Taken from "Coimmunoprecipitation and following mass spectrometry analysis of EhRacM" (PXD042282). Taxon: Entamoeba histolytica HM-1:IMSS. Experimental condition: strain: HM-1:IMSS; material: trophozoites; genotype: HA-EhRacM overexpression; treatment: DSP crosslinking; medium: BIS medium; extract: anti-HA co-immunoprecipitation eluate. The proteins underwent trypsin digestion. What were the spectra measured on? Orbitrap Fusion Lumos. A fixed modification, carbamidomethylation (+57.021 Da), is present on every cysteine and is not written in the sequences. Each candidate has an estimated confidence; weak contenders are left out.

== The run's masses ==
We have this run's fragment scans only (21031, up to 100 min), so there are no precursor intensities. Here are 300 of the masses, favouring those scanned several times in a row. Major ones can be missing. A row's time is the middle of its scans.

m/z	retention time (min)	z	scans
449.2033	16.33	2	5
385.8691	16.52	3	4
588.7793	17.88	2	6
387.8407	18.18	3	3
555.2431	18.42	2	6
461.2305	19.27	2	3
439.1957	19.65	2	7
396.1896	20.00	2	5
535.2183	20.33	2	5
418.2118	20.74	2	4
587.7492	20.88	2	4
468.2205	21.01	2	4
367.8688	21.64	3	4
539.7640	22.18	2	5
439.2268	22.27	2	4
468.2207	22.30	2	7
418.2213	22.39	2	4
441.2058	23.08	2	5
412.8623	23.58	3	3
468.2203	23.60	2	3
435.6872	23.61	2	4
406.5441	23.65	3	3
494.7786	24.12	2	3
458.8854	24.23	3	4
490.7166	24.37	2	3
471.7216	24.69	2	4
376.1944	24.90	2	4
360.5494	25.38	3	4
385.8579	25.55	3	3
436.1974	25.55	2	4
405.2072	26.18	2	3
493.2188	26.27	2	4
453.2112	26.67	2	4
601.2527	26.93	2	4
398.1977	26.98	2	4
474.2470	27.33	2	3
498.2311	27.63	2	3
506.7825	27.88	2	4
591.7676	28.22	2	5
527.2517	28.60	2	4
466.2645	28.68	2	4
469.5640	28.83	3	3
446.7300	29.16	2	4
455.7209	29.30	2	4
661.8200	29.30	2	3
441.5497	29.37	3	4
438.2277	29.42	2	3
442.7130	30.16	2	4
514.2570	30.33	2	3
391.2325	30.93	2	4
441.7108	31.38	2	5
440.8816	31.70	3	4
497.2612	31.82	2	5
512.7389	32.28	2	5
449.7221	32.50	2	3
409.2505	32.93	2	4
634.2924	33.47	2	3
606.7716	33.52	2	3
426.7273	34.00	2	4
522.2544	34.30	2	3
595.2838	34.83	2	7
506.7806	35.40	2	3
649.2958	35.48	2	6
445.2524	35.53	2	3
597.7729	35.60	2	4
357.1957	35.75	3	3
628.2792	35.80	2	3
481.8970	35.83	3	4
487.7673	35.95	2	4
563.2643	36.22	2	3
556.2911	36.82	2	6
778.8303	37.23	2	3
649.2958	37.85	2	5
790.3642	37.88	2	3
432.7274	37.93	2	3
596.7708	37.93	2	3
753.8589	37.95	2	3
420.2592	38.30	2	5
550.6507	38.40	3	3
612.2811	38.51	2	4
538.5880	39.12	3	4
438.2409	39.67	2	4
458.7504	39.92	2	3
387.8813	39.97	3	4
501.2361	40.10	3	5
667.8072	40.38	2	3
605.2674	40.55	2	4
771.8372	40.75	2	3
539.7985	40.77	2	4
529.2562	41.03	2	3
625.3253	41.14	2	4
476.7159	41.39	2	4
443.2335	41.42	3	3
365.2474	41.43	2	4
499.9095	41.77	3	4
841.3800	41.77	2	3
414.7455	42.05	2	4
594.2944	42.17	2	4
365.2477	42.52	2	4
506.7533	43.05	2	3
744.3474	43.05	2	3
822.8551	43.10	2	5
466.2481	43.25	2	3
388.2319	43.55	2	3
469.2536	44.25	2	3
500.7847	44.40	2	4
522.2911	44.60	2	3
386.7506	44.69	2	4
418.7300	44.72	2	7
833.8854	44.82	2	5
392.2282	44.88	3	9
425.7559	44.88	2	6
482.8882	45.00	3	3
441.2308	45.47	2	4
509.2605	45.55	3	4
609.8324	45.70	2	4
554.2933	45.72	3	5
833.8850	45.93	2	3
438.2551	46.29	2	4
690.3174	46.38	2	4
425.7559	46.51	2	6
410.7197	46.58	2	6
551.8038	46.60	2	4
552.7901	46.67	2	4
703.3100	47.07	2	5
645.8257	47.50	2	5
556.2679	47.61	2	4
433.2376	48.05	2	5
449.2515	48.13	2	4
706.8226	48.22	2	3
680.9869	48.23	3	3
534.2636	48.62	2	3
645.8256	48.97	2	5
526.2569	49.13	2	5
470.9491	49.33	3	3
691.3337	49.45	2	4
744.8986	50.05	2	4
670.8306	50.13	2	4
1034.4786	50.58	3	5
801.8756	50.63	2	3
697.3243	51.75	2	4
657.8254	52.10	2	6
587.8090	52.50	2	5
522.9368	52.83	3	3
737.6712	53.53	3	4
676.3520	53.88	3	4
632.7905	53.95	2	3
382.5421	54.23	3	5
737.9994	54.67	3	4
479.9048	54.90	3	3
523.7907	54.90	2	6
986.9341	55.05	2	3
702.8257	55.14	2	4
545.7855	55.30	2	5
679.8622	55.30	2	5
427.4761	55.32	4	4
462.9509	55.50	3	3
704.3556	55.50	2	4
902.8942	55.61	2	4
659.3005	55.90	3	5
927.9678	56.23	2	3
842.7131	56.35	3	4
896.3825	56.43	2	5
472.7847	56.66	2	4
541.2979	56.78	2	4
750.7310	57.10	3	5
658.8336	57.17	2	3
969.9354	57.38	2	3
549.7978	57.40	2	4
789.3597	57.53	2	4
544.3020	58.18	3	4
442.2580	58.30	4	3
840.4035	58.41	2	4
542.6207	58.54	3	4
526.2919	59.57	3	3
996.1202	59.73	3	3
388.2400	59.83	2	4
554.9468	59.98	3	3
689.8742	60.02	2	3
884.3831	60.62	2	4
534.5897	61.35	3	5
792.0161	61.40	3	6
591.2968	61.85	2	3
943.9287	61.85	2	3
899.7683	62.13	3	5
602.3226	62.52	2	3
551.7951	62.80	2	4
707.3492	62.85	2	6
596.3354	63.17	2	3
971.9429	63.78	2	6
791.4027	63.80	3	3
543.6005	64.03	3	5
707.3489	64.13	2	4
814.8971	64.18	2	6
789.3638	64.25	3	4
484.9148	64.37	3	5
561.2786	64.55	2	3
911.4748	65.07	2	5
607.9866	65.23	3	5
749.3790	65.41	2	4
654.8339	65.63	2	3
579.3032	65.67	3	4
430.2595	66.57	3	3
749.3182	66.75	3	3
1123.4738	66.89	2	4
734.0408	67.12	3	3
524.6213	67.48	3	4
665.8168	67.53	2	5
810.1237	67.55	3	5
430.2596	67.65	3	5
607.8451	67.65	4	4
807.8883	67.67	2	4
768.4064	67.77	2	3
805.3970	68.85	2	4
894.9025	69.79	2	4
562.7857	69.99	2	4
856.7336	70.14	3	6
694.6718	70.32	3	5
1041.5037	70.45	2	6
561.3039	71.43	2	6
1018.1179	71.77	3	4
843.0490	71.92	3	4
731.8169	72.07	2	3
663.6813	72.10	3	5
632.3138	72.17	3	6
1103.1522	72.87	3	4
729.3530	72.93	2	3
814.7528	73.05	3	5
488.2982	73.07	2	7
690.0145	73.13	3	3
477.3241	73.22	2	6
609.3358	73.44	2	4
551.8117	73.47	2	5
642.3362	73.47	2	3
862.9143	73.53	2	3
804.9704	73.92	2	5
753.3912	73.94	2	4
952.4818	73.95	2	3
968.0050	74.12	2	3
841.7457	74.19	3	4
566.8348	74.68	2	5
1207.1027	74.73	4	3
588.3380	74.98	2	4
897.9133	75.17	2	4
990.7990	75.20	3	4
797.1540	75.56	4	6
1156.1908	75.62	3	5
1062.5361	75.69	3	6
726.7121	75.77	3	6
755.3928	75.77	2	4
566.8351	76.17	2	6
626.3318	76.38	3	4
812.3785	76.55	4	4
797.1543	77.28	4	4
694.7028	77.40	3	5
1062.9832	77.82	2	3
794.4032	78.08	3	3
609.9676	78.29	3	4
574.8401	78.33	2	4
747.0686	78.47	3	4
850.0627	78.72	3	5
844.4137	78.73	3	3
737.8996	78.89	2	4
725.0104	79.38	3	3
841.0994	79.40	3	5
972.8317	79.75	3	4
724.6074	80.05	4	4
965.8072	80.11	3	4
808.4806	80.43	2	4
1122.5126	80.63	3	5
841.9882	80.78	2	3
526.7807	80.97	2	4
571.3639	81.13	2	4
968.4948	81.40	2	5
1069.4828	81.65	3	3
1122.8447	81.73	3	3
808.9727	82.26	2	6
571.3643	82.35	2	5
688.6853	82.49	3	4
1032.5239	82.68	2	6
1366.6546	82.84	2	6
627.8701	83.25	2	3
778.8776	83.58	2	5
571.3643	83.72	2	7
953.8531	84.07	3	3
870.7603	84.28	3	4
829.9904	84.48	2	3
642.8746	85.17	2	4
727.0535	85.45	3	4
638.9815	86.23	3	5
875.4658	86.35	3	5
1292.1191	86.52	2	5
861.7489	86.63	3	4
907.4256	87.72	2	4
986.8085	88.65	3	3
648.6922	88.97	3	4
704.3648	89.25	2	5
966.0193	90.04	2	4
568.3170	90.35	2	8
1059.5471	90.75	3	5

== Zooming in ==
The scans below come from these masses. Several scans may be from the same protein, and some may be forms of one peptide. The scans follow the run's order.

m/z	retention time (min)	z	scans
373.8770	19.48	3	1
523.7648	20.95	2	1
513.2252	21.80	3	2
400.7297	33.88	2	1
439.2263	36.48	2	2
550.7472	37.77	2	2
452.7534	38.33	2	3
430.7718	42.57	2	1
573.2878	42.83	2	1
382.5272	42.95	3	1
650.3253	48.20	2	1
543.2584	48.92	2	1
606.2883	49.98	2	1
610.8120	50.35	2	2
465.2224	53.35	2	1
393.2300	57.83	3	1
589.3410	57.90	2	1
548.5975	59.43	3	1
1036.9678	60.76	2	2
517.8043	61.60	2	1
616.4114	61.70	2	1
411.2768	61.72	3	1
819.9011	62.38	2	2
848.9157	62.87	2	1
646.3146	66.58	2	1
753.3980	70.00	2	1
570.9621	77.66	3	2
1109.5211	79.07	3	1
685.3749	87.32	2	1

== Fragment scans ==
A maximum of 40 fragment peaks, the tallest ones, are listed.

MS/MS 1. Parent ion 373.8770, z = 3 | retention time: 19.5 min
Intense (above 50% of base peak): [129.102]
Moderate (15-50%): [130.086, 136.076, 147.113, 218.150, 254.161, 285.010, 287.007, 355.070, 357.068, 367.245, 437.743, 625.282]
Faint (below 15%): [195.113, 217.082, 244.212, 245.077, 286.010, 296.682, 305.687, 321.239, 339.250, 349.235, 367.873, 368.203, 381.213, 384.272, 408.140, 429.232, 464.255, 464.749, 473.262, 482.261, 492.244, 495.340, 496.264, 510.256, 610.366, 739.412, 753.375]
Identified fragments: 129.102 (y1-H2O); 130.086 (y1-NH3); 136.076 (Imm-Y); 147.113 (y1); 217.082 (int(DE-CO)); 218.150 (y2); 245.077 (int(DE)); 254.161 (b2); 296.682 (b5-H2O²⁺); 305.687 (b5²⁺); 339.250 (a3); 349.235 (b3-H2O); 367.245 (b3); 367.873 (parent-H2O³⁺); 368.203 (parent-NH3³⁺); 381.213 (y3); 408.140 (int(DEY)); 482.261 (y8²⁺); 492.244 (y4-H2O); 495.340 (b4); 510.256 (y4); 610.366 (b5); 625.282 (y5); 739.412 (b6); 753.375 (y6)
Top candidate: RPLKDEYAK (confident)
Protein: aspartate--tRNA ligase (EHI_175050, C4LZN0)

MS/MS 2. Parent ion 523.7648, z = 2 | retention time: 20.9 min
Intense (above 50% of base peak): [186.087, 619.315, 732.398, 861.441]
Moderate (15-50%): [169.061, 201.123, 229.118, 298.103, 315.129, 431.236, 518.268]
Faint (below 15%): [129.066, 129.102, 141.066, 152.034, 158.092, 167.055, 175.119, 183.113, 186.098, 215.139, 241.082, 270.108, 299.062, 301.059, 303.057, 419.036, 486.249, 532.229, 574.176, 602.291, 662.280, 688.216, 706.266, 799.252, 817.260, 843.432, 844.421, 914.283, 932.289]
Identified fragments: 129.066 (int(GA)); 158.092 (a2); 169.061 (b2-NH3); 175.119 (y1); 186.087 (b2); 215.139 (int(IT)); 298.103 (b3-NH3); 315.129 (b3); 431.236 (y4); 486.249 (y9-H2O²⁺); 518.268 (y5); 602.291 (y6-NH3); 619.315 (y6); 732.398 (y7); 843.432 (y8-H2O); 844.421 (y8-NH3); 861.441 (y8)
Top candidate: GQEITSGAQR (confident)
Protein: aspartate--tRNA ligase (EHI_175050, C4LZN0)

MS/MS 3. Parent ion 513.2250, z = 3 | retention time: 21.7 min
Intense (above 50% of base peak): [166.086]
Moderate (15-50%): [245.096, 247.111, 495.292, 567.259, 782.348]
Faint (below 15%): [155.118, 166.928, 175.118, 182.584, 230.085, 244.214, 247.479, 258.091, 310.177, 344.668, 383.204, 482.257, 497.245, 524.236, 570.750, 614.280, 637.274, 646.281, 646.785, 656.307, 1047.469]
Identified fragments: 247.111 (b2); 310.177 (y2); 524.236 (y8²⁺); 567.259 (y4); 614.280 (y10-CH4SO²⁺); 637.274 (y10-H2O²⁺); 646.281 (y10²⁺); 646.785 (y10²⁺ M+1); 782.348 (y6); 1047.469 (y8)
Top candidate: VM(+15.99)PM(+15.99)HQSQPCYK (probable)
Protein: aspartate--tRNA ligase (EHI_175050, C4LZN0)

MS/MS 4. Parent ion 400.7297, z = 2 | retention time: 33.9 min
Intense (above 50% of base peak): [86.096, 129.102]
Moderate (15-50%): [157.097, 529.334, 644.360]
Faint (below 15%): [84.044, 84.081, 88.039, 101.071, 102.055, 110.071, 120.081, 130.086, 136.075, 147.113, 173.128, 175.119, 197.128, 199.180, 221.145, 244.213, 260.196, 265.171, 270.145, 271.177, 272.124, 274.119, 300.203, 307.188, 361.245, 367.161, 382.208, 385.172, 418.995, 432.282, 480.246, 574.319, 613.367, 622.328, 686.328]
Identified fragments: 84.081 (Imm-K-NH3); 86.096 (Imm-L/I); 88.039 (Imm-D); 129.102 (a2); 130.086 (y1-NH3); 147.113 (y1); 157.097 (b2); 260.196 (y2); 265.171 (y5²⁺); 270.145 (int(PAT)); 272.124 (b3); 361.245 (y3); 385.172 (int(DPAT)); 432.282 (y4); 529.334 (y5); 644.360 (y6)
Top candidate: GVDPATLK (confident)
Protein: aspartate--tRNA ligase (EHI_175050, C4LZN0)

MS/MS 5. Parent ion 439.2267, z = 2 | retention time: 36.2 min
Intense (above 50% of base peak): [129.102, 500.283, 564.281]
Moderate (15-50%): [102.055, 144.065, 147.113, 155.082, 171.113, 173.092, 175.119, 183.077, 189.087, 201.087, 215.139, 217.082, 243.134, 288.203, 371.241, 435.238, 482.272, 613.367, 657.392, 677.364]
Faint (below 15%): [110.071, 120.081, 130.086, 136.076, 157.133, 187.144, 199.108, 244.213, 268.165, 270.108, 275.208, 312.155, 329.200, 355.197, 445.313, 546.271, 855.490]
Identified fragments: 102.055 (a1); 173.092 (a2); 175.119 (y1); 183.077 (b2-H2O); 201.087 (b2); 288.203 (y2); 371.241 (y3-CH4SO); 435.238 (y3); 500.283 (y4-CH4SO); 546.271 (y4-H2O); 564.281 (y4); 613.367 (y5-CH4SO); 677.364 (y5)
Top candidate: EAIEM(+15.99)LR (confident)
Protein: aspartate--tRNA ligase (EHI_175050, C4LZN0)

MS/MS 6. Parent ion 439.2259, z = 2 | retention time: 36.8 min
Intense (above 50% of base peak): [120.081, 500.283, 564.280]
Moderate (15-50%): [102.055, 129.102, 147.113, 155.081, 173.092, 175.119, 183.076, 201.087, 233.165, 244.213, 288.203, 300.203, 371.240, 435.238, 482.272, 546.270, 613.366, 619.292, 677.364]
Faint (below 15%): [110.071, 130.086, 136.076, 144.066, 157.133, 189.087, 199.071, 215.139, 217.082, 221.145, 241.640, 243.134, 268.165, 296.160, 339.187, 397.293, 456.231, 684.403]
Same precursor as scan 5. Shared peaks include scan 5's b2, y1, y2, y3, y4 and y5.
Identified fragments: 102.055 (a1); 173.092 (a2); 175.119 (y1); 183.076 (b2-H2O); 201.087 (b2); 288.203 (y2); 296.160 (b3-H2O); 339.187 (y5²⁺); 371.240 (y3-CH4SO); 435.238 (y3); 500.283 (y4-CH4SO); 546.270 (y4-H2O); 564.280 (y4); 613.366 (y5-CH4SO); 677.364 (y5); 684.403 (y6-CH4SO)
Top candidate: EAIEM(+15.99)LR (confident)
Protein: aspartate--tRNA ligase (EHI_175050, C4LZN0)

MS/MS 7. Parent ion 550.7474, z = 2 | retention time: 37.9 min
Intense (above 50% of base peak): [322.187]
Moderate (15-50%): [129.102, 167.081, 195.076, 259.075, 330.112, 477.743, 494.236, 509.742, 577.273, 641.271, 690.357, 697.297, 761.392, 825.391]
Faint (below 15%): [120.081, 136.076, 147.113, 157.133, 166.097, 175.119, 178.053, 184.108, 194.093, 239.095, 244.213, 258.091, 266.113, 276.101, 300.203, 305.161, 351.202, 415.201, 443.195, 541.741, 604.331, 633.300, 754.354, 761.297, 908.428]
Identified fragments: 120.081 (Imm-F); 175.119 (y1); 258.091 (b2-H2O); 259.075 (b2-NH3); 276.101 (b2); 305.161 (y2-NH3); 322.187 (y2); 330.112 (b3-NH3); 443.195 (b4-NH3); 494.236 (y4); 541.741 (parent-H2O²⁺); 577.273 (y5-CH4SO); 641.271 (y5); 690.357 (y6-CH4SO); 754.354 (y6); 761.297 (b7-H2O); 761.392 (y7-CH4SO); 825.391 (y7); 908.428 (y8-CH4SO)
Top candidate: QM(+15.99)AIM(+15.99)GDFR (confident)
Protein: aspartate--tRNA ligase (EHI_175050, C4LZN0)

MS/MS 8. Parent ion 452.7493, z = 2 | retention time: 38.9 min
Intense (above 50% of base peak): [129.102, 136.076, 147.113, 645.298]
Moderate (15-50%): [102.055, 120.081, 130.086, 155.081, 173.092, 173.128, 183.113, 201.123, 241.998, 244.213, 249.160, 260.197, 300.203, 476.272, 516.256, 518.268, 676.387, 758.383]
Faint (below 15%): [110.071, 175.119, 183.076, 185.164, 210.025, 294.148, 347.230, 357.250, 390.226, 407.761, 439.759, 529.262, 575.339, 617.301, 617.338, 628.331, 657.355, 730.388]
Identified fragments: 102.055 (Imm-E); 120.081 (Imm-F); 129.102 (y1-H2O); 130.086 (y1-NH3); 147.113 (y1); 260.197 (y2); 516.256 (b4); 617.301 (a5); 645.298 (b5); 730.388 (a6); 758.383 (b6)
Top candidate: RFPDELK (confident)
Protein: aspartate--tRNA ligase (EHI_175050, C4LZN0)
Probable second peptide in the scan: EVTVESIK (2+, m/z 452.75): 347.230 (y3); 476.272 (y4); 575.339 (y5); 676.387 (y6)

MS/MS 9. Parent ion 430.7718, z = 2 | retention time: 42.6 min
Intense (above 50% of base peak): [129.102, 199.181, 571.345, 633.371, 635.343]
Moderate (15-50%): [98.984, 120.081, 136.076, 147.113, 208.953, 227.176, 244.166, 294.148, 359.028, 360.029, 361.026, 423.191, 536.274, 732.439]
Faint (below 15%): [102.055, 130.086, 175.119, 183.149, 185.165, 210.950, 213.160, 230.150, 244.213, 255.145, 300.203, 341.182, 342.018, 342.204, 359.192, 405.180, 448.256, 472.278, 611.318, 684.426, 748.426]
Identified fragments: 120.081 (Imm-F); 175.119 (y1); 255.145 (y2-NH3); 633.371 (y5); 732.439 (y6)
Top candidate: KVTLFPR (probable)
Protein: aspartate--tRNA ligase (EHI_175050, C4LZN0)
Probable second peptide in the scan: LLVLEM(+15.99)K (2+, m/z 431.26): 147.113 (y1); 227.176 (b2); 294.148 (y2); 423.191 (y3); 536.274 (y4); 635.343 (y5); 748.426 (y6)

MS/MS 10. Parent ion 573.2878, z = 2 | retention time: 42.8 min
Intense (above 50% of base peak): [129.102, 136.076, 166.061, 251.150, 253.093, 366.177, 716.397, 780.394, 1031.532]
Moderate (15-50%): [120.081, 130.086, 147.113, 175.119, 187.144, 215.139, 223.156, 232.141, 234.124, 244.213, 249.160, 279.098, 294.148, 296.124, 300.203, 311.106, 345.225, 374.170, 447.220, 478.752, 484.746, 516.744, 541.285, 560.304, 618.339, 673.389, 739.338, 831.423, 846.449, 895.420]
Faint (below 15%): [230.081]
Identified fragments: 120.081 (Imm-F); 129.102 (y1-H2O); 130.086 (y1-NH3); 147.113 (y1); 223.156 (a2); 251.150 (b2); 294.148 (y2); 366.177 (b3); 374.170 (int(PEF)); 484.746 (y8-CH4SO²⁺); 516.744 (y8²⁺); 541.285 (parent-CH4SO²⁺); 716.397 (y6-CH4SO); 739.338 (b6); 780.394 (y6); 831.423 (y7-CH4SO); 895.420 (y7)
Top candidate: IHDPEFLM(+15.99)K (confident)
Protein: aspartate--tRNA ligase (EHI_175050, C4LZN0)
Probable second peptide in the scan: LTEQLIANDK (2+, m/z 572.81): 215.139 (b2); 447.220 (y4); 560.304 (y5); 673.389 (y6); 1031.532 (y9)

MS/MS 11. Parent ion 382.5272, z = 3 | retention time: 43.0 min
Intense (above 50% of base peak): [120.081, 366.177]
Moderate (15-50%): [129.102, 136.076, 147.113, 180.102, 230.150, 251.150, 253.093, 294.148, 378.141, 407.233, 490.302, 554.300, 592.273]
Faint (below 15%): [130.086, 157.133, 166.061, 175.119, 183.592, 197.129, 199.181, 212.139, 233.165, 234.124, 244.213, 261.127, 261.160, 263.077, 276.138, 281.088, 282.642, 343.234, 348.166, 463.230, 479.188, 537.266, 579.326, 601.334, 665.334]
Same neutral mass as scan 10, at another charge and at about the same time. Shared peaks include scan 10's b2, b3, y1 and y2.
Identified fragments: 120.081 (Imm-F); 129.102 (y1-H2O); 130.086 (y1-NH3); 147.113 (y1); 183.592 (b3²⁺); 230.150 (y2-CH4SO); 233.165 (int(FL-CO)); 251.150 (b2); 253.093 (int(HD)); 261.127 (int(LM(+15.99))); 261.160 (int(FL)); 276.138 (y2-H2O); 294.148 (y2); 343.234 (y3-CH4SO); 348.166 (b3-H2O); 366.177 (b3); 407.233 (y3); 463.230 (b4); 479.188 (int(HDPE)); 490.302 (y4-CH4SO); 554.300 (y4); 592.273 (b5); 665.334 (y5-H2O)
Top candidate: IHDPEFLM(+15.99)K (confident)
Protein: aspartate--tRNA ligase (EHI_175050, C4LZN0)

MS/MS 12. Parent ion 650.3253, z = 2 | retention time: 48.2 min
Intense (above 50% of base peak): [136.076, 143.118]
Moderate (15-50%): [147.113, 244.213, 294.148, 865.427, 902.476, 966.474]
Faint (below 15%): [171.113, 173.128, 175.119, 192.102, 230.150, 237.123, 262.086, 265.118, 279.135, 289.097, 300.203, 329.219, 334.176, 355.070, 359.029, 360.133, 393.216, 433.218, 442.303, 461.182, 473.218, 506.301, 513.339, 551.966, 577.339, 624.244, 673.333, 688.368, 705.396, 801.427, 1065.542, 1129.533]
Identified fragments: 136.076 (Imm-Y); 143.118 (a2); 147.113 (y1); 171.113 (b2); 230.150 (y2-CH4SO); 237.123 (int(YT-CO)); 262.086 (int(TC)); 265.118 (int(YT)); 289.097 (int(CQ)); 294.148 (y2); 329.219 (y3-CH4SO); 334.176 (b3); 360.133 (int(CQA)); 393.216 (y3); 433.218 (y7²⁺); 442.303 (y4-CH4SO); 461.182 (int(TCQA)); 473.218 (int(CQAL)); 506.301 (y4); 513.339 (y5-CH4SO); 577.339 (y5); 688.368 (y6-NH3); 705.396 (y6); 801.427 (y7-CH4SO); 865.427 (y7); 902.476 (y8-CH4SO); 966.474 (y8); 1065.542 (y9-CH4SO); 1129.533 (y9)
Top candidate: GIYTCQALVM(+15.99)K (confident)
Protein: aspartate--tRNA ligase (EHI_175050, C4LZN0)

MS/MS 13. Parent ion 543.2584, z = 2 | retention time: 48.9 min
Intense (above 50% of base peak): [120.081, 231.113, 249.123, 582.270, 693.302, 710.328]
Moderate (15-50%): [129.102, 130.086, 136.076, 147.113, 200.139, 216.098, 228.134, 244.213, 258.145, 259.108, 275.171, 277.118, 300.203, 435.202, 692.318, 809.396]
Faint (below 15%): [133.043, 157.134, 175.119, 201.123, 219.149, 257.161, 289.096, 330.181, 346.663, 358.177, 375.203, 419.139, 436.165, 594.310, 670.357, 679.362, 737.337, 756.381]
Identified fragments: 120.081 (Imm-F); 129.102 (y1-H2O); 130.086 (y1-NH3); 133.043 (Imm-C(cam)); 147.113 (y1); 200.139 (int(VQ-CO)); 228.134 (int(VQ)); 249.123 (a2); 257.161 (y2-H2O); 258.145 (y2-NH3); 259.108 (b2-H2O); 275.171 (y2); 277.118 (b2); 289.096 (int(CQ)); 358.177 (b3-H2O); 375.203 (int(FVQ)); 435.202 (y3); 436.165 (int(QFC)); 582.270 (y4); 693.302 (y5-NH3); 710.328 (y5); 809.396 (y6)
Top candidate: EFVQFCQK (confident)
Protein: aspartate--tRNA ligase (EHI_175050, C4LZN0)

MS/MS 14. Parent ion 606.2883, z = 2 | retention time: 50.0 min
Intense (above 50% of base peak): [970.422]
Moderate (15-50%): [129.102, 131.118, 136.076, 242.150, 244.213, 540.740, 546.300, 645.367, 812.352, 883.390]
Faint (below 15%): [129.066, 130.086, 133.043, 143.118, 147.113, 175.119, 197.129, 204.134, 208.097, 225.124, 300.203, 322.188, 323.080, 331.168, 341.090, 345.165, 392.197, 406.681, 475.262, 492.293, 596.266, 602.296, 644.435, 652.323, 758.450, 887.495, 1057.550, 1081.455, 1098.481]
Identified fragments: 133.043 (Imm-C(cam)); 175.119 (y1); 225.124 (b2-NH3); 242.150 (b2); 322.188 (y2); 406.681 (y6²⁺); 475.262 (y4-NH3); 492.293 (y4); 540.740 (y9-H2O²⁺); 652.323 (y5); 812.352 (y6); 883.390 (y7); 970.422 (y8); 1081.455 (y9-NH3); 1098.481 (y9)
Top candidate: IQSACCGLFR (confident)
Protein: aspartate--tRNA ligase (EHI_175050, C4LZN0)
Probable second peptide in the scan: IKLDTTQQELVATQAR (3+, m/z 605.67): 546.300 (y5); 645.367 (y6); 758.450 (y7); 887.495 (y8); 1057.550 (b9)

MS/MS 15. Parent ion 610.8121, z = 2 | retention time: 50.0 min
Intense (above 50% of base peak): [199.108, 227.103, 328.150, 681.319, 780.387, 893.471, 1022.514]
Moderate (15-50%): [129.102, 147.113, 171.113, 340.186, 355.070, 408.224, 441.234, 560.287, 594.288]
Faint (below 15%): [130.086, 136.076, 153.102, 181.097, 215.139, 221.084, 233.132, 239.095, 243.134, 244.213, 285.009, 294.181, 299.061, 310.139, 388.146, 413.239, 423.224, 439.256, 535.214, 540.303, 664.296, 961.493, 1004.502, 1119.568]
Identified fragments: 129.102 (y1-H2O); 130.086 (y1-NH3); 147.113 (y1); 171.113 (a2); 181.097 (b2-H2O); 199.108 (b2); 215.139 (int(EL-CO)); 227.103 (int(PE)); 243.134 (int(EL)); 294.181 (y2); 310.139 (b3-H2O); 328.150 (b3); 340.186 (int(PEL)); 388.146 (int(SGEN)); 408.224 (y3); 413.239 (a4); 423.224 (b4-H2O); 439.256 (int(PELV)); 441.234 (b4); 540.303 (b5); 560.287 (y10²⁺); 594.288 (y5); 664.296 (y6-NH3); 681.319 (y6); 780.387 (y7); 893.471 (y8); 1004.502 (y9-H2O); 1022.514 (y9); 1119.568 (y10)
Top candidate: TPELVSGENFK (confident)
Protein: aspartate--tRNA ligase (EHI_175050, C4LZN0)

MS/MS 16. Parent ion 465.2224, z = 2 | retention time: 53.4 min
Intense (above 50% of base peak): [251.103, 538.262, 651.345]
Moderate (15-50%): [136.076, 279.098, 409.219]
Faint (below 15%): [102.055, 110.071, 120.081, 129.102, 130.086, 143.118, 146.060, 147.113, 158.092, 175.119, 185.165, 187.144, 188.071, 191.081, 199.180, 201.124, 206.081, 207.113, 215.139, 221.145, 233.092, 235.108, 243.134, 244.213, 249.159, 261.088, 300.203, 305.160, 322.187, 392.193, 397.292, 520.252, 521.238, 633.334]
Identified fragments: 102.055 (Imm-E); 120.081 (Imm-F); 136.076 (Imm-Y); 158.092 (y1-NH3); 175.119 (y1); 207.113 (int(SF-CO)); 215.139 (int(IE-CO)); 235.108 (int(SF)); 243.134 (int(IE)); 251.103 (a2); 261.088 (b2-H2O); 279.098 (b2); 305.160 (y2-NH3); 322.187 (y2); 392.193 (y3-NH3); 409.219 (y3); 520.252 (y4-H2O); 521.238 (y4-NH3); 538.262 (y4); 633.334 (y5-H2O); 651.345 (y5)
Top candidate: DYIESFR (confident)
Protein: aspartate--tRNA ligase (EHI_175050, C4LZN0)

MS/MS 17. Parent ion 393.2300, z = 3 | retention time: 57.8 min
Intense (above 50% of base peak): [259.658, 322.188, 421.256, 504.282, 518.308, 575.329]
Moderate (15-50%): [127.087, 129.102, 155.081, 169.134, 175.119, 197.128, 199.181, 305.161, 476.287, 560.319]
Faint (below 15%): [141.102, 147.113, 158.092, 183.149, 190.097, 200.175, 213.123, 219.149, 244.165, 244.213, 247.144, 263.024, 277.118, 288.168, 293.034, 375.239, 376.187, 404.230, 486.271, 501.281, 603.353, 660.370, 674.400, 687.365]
Identified fragments: 127.087 (int(GP-CO)); 155.081 (int(GP)); 158.092 (y1-NH3); 169.134 (int(PV-CO)); 175.119 (y1); 197.128 (int(PV)); 200.175 (a2); 219.149 (int(VF-CO)); 247.144 (int(VF)); 259.658 (y4²⁺); 277.118 (int(FE)); 288.168 (y5²⁺); 305.161 (y2-NH3); 322.188 (y2); 375.239 (b3); 376.187 (int(VFE)); 404.230 (y3-NH3); 421.256 (y3); 476.287 (a4); 486.271 (b4-H2O); 501.281 (y4-NH3); 504.282 (b4); 518.308 (y4); 575.329 (y5); 603.353 (b5); 660.370 (b6); 674.400 (y6)
Top candidate: KVFEVGPVFR (confident)
Protein: aspartate--tRNA ligase (EHI_175050, C4LZN0)

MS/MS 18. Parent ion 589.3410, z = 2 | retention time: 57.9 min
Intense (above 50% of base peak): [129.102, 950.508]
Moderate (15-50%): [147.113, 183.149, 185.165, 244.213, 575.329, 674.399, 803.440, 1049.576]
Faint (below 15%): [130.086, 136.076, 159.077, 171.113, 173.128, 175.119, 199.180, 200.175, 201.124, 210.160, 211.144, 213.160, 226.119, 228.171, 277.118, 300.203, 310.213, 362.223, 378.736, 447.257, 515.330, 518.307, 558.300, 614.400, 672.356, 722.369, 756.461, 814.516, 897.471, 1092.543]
The same neutral mass as scan 17, at another charge and at about the same time. Shared peaks include that scan's y1, y4, y5 and y6.
Identified fragments: 175.119 (y1); 200.175 (a2); 210.160 (b2-H2O); 211.144 (b2-NH3); 228.171 (b2); 277.118 (int(FE)); 518.307 (y4); 558.300 (y5-NH3); 575.329 (y5); 674.399 (y6); 803.440 (y7); 950.508 (y8); 1049.576 (y9)
Top candidate: KVFEVGPVFR (confident)
Protein: aspartate--tRNA ligase (EHI_175050, C4LZN0)
Probable second peptide in the scan: GHHIAGVPQIPLVVNSK (3+, m/z 589.34): 147.113 (y1); 447.257 (y4); 672.356 (b7); 756.461 (y7); 897.471 (b9)

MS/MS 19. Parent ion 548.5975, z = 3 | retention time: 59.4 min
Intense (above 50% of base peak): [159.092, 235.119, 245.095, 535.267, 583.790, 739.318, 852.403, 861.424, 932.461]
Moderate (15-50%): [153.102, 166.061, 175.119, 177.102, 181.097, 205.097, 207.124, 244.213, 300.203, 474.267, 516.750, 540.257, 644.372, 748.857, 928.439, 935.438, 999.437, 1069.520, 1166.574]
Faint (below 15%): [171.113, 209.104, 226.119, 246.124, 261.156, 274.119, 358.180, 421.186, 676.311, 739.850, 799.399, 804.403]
Identified fragments: 159.092 (Imm-W); 171.113 (int(GI)); 175.119 (y1); 177.102 (a2); 205.097 (b2); 207.124 (int(PH-CO)); 209.104 (int(HA)); 235.119 (int(PH)); 274.119 (b3-H2O); 474.267 (y4); 535.267 (y10²⁺); 583.790 (y11²⁺); 644.372 (y6); 739.850 (y14-H2O²⁺); 748.857 (y14²⁺); 804.403 (y7); 861.424 (y8); 932.461 (y9); 1069.520 (y10); 1166.574 (y11)
Top candidate: FGSWPHAGCGIGLER (confident)
Protein: aspartate--tRNA ligase (EHI_175050, C4LZN0)

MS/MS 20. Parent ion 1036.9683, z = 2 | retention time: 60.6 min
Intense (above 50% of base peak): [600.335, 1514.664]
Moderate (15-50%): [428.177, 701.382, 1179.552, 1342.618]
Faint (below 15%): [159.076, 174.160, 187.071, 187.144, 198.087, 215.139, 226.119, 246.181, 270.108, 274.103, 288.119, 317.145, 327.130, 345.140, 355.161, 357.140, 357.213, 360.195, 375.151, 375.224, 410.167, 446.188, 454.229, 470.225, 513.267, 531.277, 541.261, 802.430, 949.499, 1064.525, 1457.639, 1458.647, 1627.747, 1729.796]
Identified fragments: 159.076 (b2); 187.071 (int(GE)); 187.144 (int(TI-CO)); 198.087 (b3-H2O); 215.139 (int(TI)); 226.119 (int(PQ)); 246.181 (y2); 270.108 (int(GET-H2O)); 274.103 (int(SGE)); 288.119 (int(GET)); 317.145 (a4); 327.130 (b4-H2O); 345.140 (b4); 355.161 (int(PQE)); 357.213 (y3-H2O); 375.151 (int(SGET)); 375.224 (y3); 428.177 (b5-H2O); 446.188 (b5); 454.229 (int(PQEV)); 541.261 (b6-H2O); 600.335 (y5); 701.382 (y6); 802.430 (y7); 949.499 (y8); 1064.525 (y9); 1179.552 (y10); 1342.618 (y11); 1457.639 (y12); 1458.647 (y12 M+1); 1514.664 (y13); 1627.747 (y14)
Top candidate: ASGETIGDYDDFTTPQEVK (confident)
Protein: aspartate--tRNA ligase (EHI_175050, C4LZN0)

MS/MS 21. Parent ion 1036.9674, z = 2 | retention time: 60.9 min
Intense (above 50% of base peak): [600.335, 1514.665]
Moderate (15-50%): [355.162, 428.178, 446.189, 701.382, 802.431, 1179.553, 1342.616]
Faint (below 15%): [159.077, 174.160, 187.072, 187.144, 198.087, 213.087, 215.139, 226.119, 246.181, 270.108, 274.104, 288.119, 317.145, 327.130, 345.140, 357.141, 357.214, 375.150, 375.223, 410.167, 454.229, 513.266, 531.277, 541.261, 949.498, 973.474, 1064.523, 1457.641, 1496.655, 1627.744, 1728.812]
The same precursor as scan 20 and at about the same time. The peaks in common include that scan's y7, y8, y9, y10, y11, y12, y13 and y14.
Identified fragments: 159.077 (b2); 187.072 (int(GE)); 187.144 (int(TI-CO)); 198.087 (b3-H2O); 215.139 (int(TI)); 226.119 (int(PQ)); 246.181 (y2); 270.108 (int(GET-H2O)); 274.104 (int(SGE)); 288.119 (int(GET)); 317.145 (a4); 327.130 (b4-H2O); 345.140 (b4); 355.162 (int(PQE)); 357.214 (y3-H2O); 375.150 (int(SGET)); 375.223 (y3); 428.178 (b5-H2O); 446.189 (b5); 454.229 (int(PQEV)); 541.261 (b6-H2O); 600.335 (y5); 701.382 (y6); 802.431 (y7); 949.498 (y8); 1064.523 (y9); 1179.553 (y10); 1342.616 (y11); 1457.641 (y12); 1496.655 (y13-H2O); 1514.665 (y13); 1627.744 (y14)
Top candidate: ASGETIGDYDDFTTPQEVK (confident)
Protein: aspartate--tRNA ligase (EHI_175050, C4LZN0)

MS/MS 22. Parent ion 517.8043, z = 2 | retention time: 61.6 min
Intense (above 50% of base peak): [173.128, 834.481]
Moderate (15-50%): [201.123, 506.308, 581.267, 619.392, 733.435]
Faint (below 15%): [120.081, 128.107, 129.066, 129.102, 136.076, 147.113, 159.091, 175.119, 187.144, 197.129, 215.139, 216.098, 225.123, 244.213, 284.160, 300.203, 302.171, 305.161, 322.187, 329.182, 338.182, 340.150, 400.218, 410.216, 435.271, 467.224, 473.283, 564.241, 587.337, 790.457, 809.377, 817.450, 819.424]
Identified fragments: 120.081 (Imm-F); 173.128 (a2); 175.119 (y1); 201.123 (b2); 216.098 (int(TN)); 284.160 (b3-H2O); 302.171 (b3); 305.161 (y2-NH3); 322.187 (y2); 329.182 (int(TNI)); 400.218 (int(TNIA)); 435.271 (y3); 506.308 (y4); 619.392 (y5); 733.435 (y6); 817.450 (y7-NH3); 834.481 (y7)
Top candidate: TVTNIAIFR (confident)
Protein: aspartate--tRNA ligase (EHI_175050, C4LZN0)

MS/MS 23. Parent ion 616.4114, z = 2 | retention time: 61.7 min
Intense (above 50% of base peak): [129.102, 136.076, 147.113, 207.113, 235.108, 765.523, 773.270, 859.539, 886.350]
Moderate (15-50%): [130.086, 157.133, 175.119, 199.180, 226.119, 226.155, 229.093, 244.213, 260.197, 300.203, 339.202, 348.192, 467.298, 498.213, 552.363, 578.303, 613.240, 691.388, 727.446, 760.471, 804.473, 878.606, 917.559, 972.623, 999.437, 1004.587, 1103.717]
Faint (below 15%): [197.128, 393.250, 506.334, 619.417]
Identified fragments: 129.102 (y1-H2O); 130.086 (y1-NH3); 147.113 (y1); 226.155 (b2); 260.197 (y2); 339.202 (int(PQL)); 393.250 (int(PPVV)); 467.298 (b4); 506.334 (int(PPVVL)); 552.363 (y10²⁺); 619.417 (int(PPVVLL)); 760.471 (b7); 765.523 (y7); 859.539 (b8); 878.606 (y8); 972.623 (b9); 1103.717 (y10)
Top candidate: KPQLPPVVLLK (confident)
Protein: aspartate--tRNA ligase (EHI_175050, C4LZN0)
Probable second peptide in the scan: SFLICDYCR (2+, m/z 617.27): 175.119 (y1); 235.108 (b2); 348.192 (b3); 498.213 (y3); 613.240 (y4); 773.270 (y5); 886.350 (y6); 999.437 (y7)

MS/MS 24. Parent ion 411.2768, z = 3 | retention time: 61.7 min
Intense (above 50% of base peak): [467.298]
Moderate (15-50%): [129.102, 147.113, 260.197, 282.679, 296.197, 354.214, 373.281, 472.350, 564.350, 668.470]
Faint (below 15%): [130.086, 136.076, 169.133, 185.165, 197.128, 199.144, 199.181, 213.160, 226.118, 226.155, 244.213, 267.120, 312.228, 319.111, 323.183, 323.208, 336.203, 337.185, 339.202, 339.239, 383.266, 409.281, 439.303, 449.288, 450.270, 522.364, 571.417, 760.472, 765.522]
The same neutral mass as scan 23, in a different charge state and at about the same time. Recurring here: scan 23's b2, b4, b7, y1, y2 and y7.
Identified fragments: 129.102 (y1-H2O); 130.086 (y1-NH3); 147.113 (y1); 169.133 (int(PV-CO)); 185.165 (int(VL-CO)); 197.128 (int(PV)); 199.144 (int(VV)); 213.160 (int(VL)); 226.118 (int(PQ)); 226.155 (b2); 260.197 (y2); 282.679 (b5²⁺); 296.197 (int(PVV)); 312.228 (int(VVL)); 336.203 (b3-H2O); 337.185 (b3-NH3); 339.202 (int(PQL)); 354.214 (b3); 373.281 (y3); 383.266 (y7²⁺); 409.281 (int(PVVL)); 439.303 (a4); 449.288 (b4-H2O); 450.270 (b4-NH3); 467.298 (b4); 472.350 (y4); 522.364 (int(PVVLL)); 564.350 (b5); 571.417 (y5); 668.470 (y6); 760.472 (b7); 765.522 (y7)
Top candidate: KPQLPPVVLLK (confident)
Protein: aspartate--tRNA ligase (EHI_175050, C4LZN0)

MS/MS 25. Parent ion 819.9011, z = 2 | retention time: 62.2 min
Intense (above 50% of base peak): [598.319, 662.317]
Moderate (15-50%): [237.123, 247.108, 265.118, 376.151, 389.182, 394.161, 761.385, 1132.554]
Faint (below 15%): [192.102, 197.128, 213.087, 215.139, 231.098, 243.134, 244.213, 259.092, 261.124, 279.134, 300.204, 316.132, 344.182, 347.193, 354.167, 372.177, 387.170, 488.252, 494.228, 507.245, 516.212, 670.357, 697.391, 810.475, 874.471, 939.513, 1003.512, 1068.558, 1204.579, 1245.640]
Identified fragments: 197.128 (int(VP)); 213.087 (int(TE-H2O)); 215.139 (int(EI-CO)); 231.098 (int(TE)); 237.123 (a2); 243.134 (int(EI)); 247.108 (b2-H2O); 259.092 (int(EE)); 265.118 (b2); 316.132 (int(PAM(+15.99))); 344.182 (int(TEI)); 347.193 (y3); 354.167 (int(EIE-H2O)); 372.177 (int(EIE)); 376.151 (b3-H2O); 387.170 (int(PAM(+15.99)A)); 394.161 (b3); 494.228 (y4); 507.245 (b4); 516.212 (int(PAM(+15.99)AE)); 598.319 (y6-CH4SO); 662.317 (y6); 697.391 (y7-CH4SO); 761.385 (y7); 810.475 (y8-CH4SO); 874.471 (y8); 939.513 (y9-CH4SO); 1003.512 (y9); 1068.558 (y10-CH4SO); 1132.554 (y10); 1245.640 (y11)
Top candidate: YTEIEELVPAM(+15.99)AEK (confident)
Protein: aspartate--tRNA ligase (EHI_175050, C4LZN0)

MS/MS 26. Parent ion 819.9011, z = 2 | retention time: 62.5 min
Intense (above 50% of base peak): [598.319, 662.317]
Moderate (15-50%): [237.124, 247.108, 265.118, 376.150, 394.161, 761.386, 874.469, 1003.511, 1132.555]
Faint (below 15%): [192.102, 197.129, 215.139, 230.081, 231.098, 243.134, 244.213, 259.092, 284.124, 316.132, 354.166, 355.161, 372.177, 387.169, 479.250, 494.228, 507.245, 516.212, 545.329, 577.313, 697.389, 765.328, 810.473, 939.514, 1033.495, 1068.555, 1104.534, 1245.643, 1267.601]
Same precursor as scan 25 and at about the same time. Shared peaks include that scan's b4, y4, y6, y7, y8, y9, y10 and y11.
Identified fragments: 197.129 (int(VP)); 215.139 (int(EI-CO)); 231.098 (int(TE)); 237.124 (a2); 243.134 (int(EI)); 247.108 (b2-H2O); 259.092 (int(EE)); 265.118 (b2); 316.132 (int(PAM(+15.99))); 354.166 (int(EIE-H2O)); 372.177 (int(EIE)); 376.150 (b3-H2O); 387.169 (int(PAM(+15.99)A)); 394.161 (b3); 479.250 (a4); 494.228 (y4); 507.245 (b4); 516.212 (int(PAM(+15.99)AE)); 598.319 (y6-CH4SO); 662.317 (y6); 697.389 (y7-CH4SO); 761.386 (y7); 765.328 (b6); 810.473 (y8-CH4SO); 874.469 (y8); 939.514 (y9-CH4SO); 1003.511 (y9); 1068.555 (y10-CH4SO); 1132.555 (y10); 1245.643 (y11)
Top candidate: YTEIEELVPAM(+15.99)AEK (confident)
Protein: aspartate--tRNA ligase (EHI_175050, C4LZN0)

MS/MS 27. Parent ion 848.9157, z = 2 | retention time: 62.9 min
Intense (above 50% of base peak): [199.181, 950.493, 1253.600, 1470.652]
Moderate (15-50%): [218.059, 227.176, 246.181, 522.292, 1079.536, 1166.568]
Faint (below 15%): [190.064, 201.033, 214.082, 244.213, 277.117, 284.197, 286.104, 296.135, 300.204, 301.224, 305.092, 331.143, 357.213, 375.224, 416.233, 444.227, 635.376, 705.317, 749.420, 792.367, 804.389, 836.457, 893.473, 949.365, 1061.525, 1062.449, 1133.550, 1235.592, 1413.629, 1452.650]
Identified fragments: 190.064 (int(GC-CO)); 199.181 (a2); 218.059 (int(GC)); 227.176 (b2); 246.181 (y2); 277.117 (int(FE)); 284.197 (b3); 305.092 (int(GCS)); 331.143 (int(IGC)); 357.213 (y3-H2O); 375.224 (y3); 416.233 (a4); 444.227 (b4); 522.292 (y4); 635.376 (y5); 749.420 (y6); 792.367 (y15²⁺); 836.457 (y7); 893.473 (y8); 950.493 (y9); 1061.525 (y10-H2O); 1062.449 (b11); 1079.536 (y10); 1166.568 (y11); 1235.592 (y12-H2O); 1253.600 (y12); 1413.629 (y13); 1452.650 (y14-H2O); 1470.652 (y14)
Top candidate: LIGCSSEGGSNIFEVK (confident)
Protein: aspartate--tRNA ligase (EHI_175050, C4LZN0)

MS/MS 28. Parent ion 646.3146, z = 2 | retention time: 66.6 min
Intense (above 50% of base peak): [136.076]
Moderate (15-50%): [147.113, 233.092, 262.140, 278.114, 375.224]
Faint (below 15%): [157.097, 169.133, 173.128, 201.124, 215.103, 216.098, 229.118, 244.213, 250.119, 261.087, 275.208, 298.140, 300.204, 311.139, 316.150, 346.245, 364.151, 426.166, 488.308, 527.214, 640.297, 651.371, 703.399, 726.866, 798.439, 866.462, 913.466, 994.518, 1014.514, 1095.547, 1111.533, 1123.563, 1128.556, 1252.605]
Identified fragments: 136.076 (Imm-Y); 147.113 (y1); 201.124 (int(LD-CO)); 216.098 (int(NT)); 229.118 (int(LD)); 250.119 (a2); 261.087 (b2-NH3); 262.140 (y2); 278.114 (b2); 311.139 (int(FY)); 364.151 (int(TDF)); 375.224 (y3); 426.166 (int(DFY)); 488.308 (y4); 527.214 (int(TDFY)); 651.371 (y5); 798.439 (y6); 913.466 (y7); 1014.514 (y8); 1111.533 (y9-NH3); 1128.556 (y9)
Top candidate: YNTDFYILDK (confident)
Protein: aspartate--tRNA ligase (EHI_175050, C4LZN0)
Probable second peptide in the scan: GVVDLSLEEQYDEIAKK (3+, m/z 646.00): 157.097 (b2); 275.208 (y2); 346.245 (y3); 703.399 (y6); 866.462 (y7); 994.518 (y8); 1123.563 (y9); 1252.605 (y10)

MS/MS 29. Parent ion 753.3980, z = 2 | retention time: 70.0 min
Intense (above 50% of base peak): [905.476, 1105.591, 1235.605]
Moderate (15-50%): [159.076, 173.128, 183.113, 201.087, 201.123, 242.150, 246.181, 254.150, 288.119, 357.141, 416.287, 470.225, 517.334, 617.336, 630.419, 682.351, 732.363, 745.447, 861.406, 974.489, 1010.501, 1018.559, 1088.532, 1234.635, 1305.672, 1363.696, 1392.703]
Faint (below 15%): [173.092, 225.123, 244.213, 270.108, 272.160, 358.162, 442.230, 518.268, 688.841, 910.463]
Identified fragments: 159.076 (int(SA)); 173.092 (int(AE-CO)); 173.128 (a2); 183.113 (b2-H2O); 201.087 (int(AE)); 201.123 (b2); 246.181 (y2); 254.150 (b3-H2O); 270.108 (int(SAE-H2O)); 272.160 (b3); 288.119 (int(SAE)); 416.287 (y4); 470.225 (b5-H2O); 517.334 (y5); 630.419 (y6); 745.447 (y7); 905.476 (y8); 1018.559 (y9); 1105.591 (y10); 1234.635 (y11); 1305.672 (y12); 1392.703 (y13)
Top candidate: ISAESICDITGIVK (confident)
Protein: aspartate--tRNA ligase (EHI_175050, C4LZN0)
Probable second peptide in the scan: IQAELDEVKFNLEDVTNQR (3+, m/z 754.38): 242.150 (b2); 442.230 (b4); 518.268 (y4); 617.336 (y5); 732.363 (y6); 861.406 (y7); 974.489 (y8); 1088.532 (y9); 1235.605 (y10); 1363.696 (y11)

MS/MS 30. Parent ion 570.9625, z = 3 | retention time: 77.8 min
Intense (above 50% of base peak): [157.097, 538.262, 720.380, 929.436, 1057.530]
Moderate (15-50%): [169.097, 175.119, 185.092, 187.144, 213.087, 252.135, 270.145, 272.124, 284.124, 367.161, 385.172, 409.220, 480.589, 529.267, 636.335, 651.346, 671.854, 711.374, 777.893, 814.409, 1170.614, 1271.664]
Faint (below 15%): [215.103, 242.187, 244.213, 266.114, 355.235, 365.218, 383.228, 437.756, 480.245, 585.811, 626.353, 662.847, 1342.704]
Against scan 16, the neutral mass is about 781.44 Da heavier. Recurring here: scan 16's y1, y3, y4 and y5.
Identified fragments: 157.097 (b2); 169.097 (int(PA)); 175.119 (y1); 185.092 (int(DP-CO)); 213.087 (int(DP)); 215.103 (int(VD)); 242.187 (int(LK)); 252.135 (int(PAT-H2O)); 270.145 (int(PAT)); 272.124 (b3); 284.124 (int(DPA)); 383.228 (int(PATL)); 385.172 (int(DPAT)); 409.220 (y3); 480.589 (y12³⁺); 529.267 (y8²⁺); 538.262 (y4); 585.811 (y9²⁺); 626.353 (int(PATLKD)); 636.335 (y10²⁺); 651.346 (y5); 662.847 (y11-H2O²⁺); 671.854 (y11²⁺); 711.374 (y12-H2O²⁺); 720.380 (y12²⁺); 777.893 (y13²⁺); 814.409 (y6); 929.436 (y7); 1057.530 (y8); 1170.614 (y9); 1271.664 (y10); 1342.704 (y11)
Top candidate: GVDPATLKDYIESFR (confident)
Protein: aspartate--tRNA ligase (EHI_175050, C4LZN0)

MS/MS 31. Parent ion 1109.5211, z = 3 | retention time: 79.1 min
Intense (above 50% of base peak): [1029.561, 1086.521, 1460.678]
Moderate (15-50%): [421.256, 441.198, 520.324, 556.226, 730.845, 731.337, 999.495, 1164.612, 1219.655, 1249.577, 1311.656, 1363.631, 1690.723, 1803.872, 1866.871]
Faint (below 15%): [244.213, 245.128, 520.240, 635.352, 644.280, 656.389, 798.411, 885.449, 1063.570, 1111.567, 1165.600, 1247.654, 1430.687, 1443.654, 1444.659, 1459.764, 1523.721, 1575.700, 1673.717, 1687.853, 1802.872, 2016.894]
Identified fragments: 245.128 (b2); 421.256 (y3); 441.198 (int(PDID)); 520.324 (y4); 556.226 (int(PDIDD)); 635.352 (y5); 656.389 (b6); 730.845 (y12²⁺); 798.411 (y6); 885.449 (y7); 999.495 (y8); 1063.570 (b9); 1086.521 (y9); 1164.612 (b10); 1247.654 (b11-CH4SO); 1249.577 (y10); 1311.656 (b11); 1363.631 (y11); 1443.654 (y12-NH3); 1444.659 (b25-H2O²⁺); 1460.678 (y12); 1523.721 (b13); 1575.700 (y13); 1673.717 (y14-NH3); 1687.853 (b15-CH4SO); 1690.723 (y14); 1802.872 (b16-CH4SO); 1803.872 (b16-CH4SO M+1); 1866.871 (b16)
Top candidate: FPAAIRPFYTM(+15.99)PDIDDPNYSNSYDVFVR (confident)
Protein: aspartate--tRNA ligase (EHI_175050, C4LZN0)

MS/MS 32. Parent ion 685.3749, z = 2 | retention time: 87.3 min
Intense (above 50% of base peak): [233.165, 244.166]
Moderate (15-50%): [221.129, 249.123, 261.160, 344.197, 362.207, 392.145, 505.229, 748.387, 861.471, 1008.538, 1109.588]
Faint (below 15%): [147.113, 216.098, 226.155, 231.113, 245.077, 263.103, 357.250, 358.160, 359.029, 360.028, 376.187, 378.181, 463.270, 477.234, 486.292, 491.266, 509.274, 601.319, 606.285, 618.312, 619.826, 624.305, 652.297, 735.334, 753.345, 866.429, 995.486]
Identified fragments: 147.113 (y1); 221.129 (int(FT-CO)); 226.155 (y2-H2O); 231.113 (int(FT-H2O)); 233.165 (a2); 244.166 (y2); 245.077 (int(DE)); 249.123 (int(FT)); 261.160 (b2); 263.103 (int(FD)); 344.197 (b3-H2O); 357.250 (y3); 358.160 (int(DEI)); 362.207 (b3); 376.187 (int(IFD)); 392.145 (int(FDE)); 486.292 (y4); 491.266 (b4-H2O); 505.229 (int(IFDE)); 509.274 (b4); 601.319 (y5); 619.826 (y10-H2O²⁺); 748.387 (y6); 861.471 (y7); 995.486 (b8-H2O); 1008.538 (y8); 1109.588 (y9)
Top candidate: LFTFIFDEIPK (confident)
Protein: aspartate--tRNA ligase (EHI_175050, C4LZN0)

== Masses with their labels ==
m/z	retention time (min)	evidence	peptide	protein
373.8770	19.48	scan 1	RPLKDEYAK	aspartate--tRNA ligase (C4LZN0)
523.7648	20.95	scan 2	GQEITSGAQR	aspartate--tRNA ligase (C4LZN0)
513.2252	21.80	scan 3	VM(+15.99)PM(+15.99)HQSQPCYK	aspartate--tRNA ligase (C4LZN0)
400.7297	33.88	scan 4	GVDPATLK	aspartate--tRNA ligase (C4LZN0)
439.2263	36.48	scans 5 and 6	EAIEM(+15.99)LR	aspartate--tRNA ligase (C4LZN0)
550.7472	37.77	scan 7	QM(+15.99)AIM(+15.99)GDFR	aspartate--tRNA ligase (C4LZN0)
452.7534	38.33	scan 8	RFPDELK	aspartate--tRNA ligase (C4LZN0)
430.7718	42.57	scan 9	KVTLFPR	aspartate--tRNA ligase (C4LZN0)
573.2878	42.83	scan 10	IHDPEFLM(+15.99)K	aspartate--tRNA ligase (C4LZN0)
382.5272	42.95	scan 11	IHDPEFLM(+15.99)K	aspartate--tRNA ligase (C4LZN0)
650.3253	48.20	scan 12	GIYTCQALVM(+15.99)K	aspartate--tRNA ligase (C4LZN0)
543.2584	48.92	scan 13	EFVQFCQK	aspartate--tRNA ligase (C4LZN0)
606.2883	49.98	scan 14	IQSACCGLFR	aspartate--tRNA ligase (C4LZN0)
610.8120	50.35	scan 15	TPELVSGENFK	aspartate--tRNA ligase (C4LZN0)
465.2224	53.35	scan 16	DYIESFR	aspartate--tRNA ligase (C4LZN0)
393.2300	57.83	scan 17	KVFEVGPVFR	aspartate--tRNA ligase (C4LZN0)
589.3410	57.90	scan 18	KVFEVGPVFR	aspartate--tRNA ligase (C4LZN0)
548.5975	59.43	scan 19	FGSWPHAGCGIGLER	aspartate--tRNA ligase (C4LZN0)
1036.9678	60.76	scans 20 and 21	ASGETIGDYDDFTTPQEVK	aspartate--tRNA ligase (C4LZN0)
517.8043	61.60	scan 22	TVTNIAIFR	aspartate--tRNA ligase (C4LZN0)
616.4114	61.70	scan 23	KPQLPPVVLLK	aspartate--tRNA ligase (C4LZN0)
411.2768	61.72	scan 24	KPQLPPVVLLK	aspartate--tRNA ligase (C4LZN0)
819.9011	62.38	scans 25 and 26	YTEIEELVPAM(+15.99)AEK	aspartate--tRNA ligase (C4LZN0)
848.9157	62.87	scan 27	LIGCSSEGGSNIFEVK	aspartate--tRNA ligase (C4LZN0)
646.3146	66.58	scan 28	YNTDFYILDK	aspartate--tRNA ligase (C4LZN0)
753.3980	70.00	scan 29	ISAESICDITGIVK	aspartate--tRNA ligase (C4LZN0)
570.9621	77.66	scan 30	GVDPATLKDYIESFR	aspartate--tRNA ligase (C4LZN0)
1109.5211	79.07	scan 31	FPAAIRPFYTM(+15.99)PDIDDPNYSNSYDVFVR	aspartate--tRNA ligase (C4LZN0)
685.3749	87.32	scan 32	LFTFIFDEIPK	aspartate--tRNA ligase (C4LZN0)

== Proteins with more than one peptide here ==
- Scans 1, 2, 3, 4, 5, 6, 7, 8, 9, 10, 11, 12, 13, 14, 15, 16, 17, 18, 19, 20, 21, 22, 23, 24, 25, 26, 27, 28, 29, 30, 31 and 32: 26 peptides of aspartate--tRNA ligase (EHI_175050, C4LZN0). These scans cover residues 8-41, 46-59, 84-94, 101-122, 196-204, 233-251, 267-282, 299-317, 353-370, 393-418, 427-483, 489-518 and 531-537 of its 544 residues.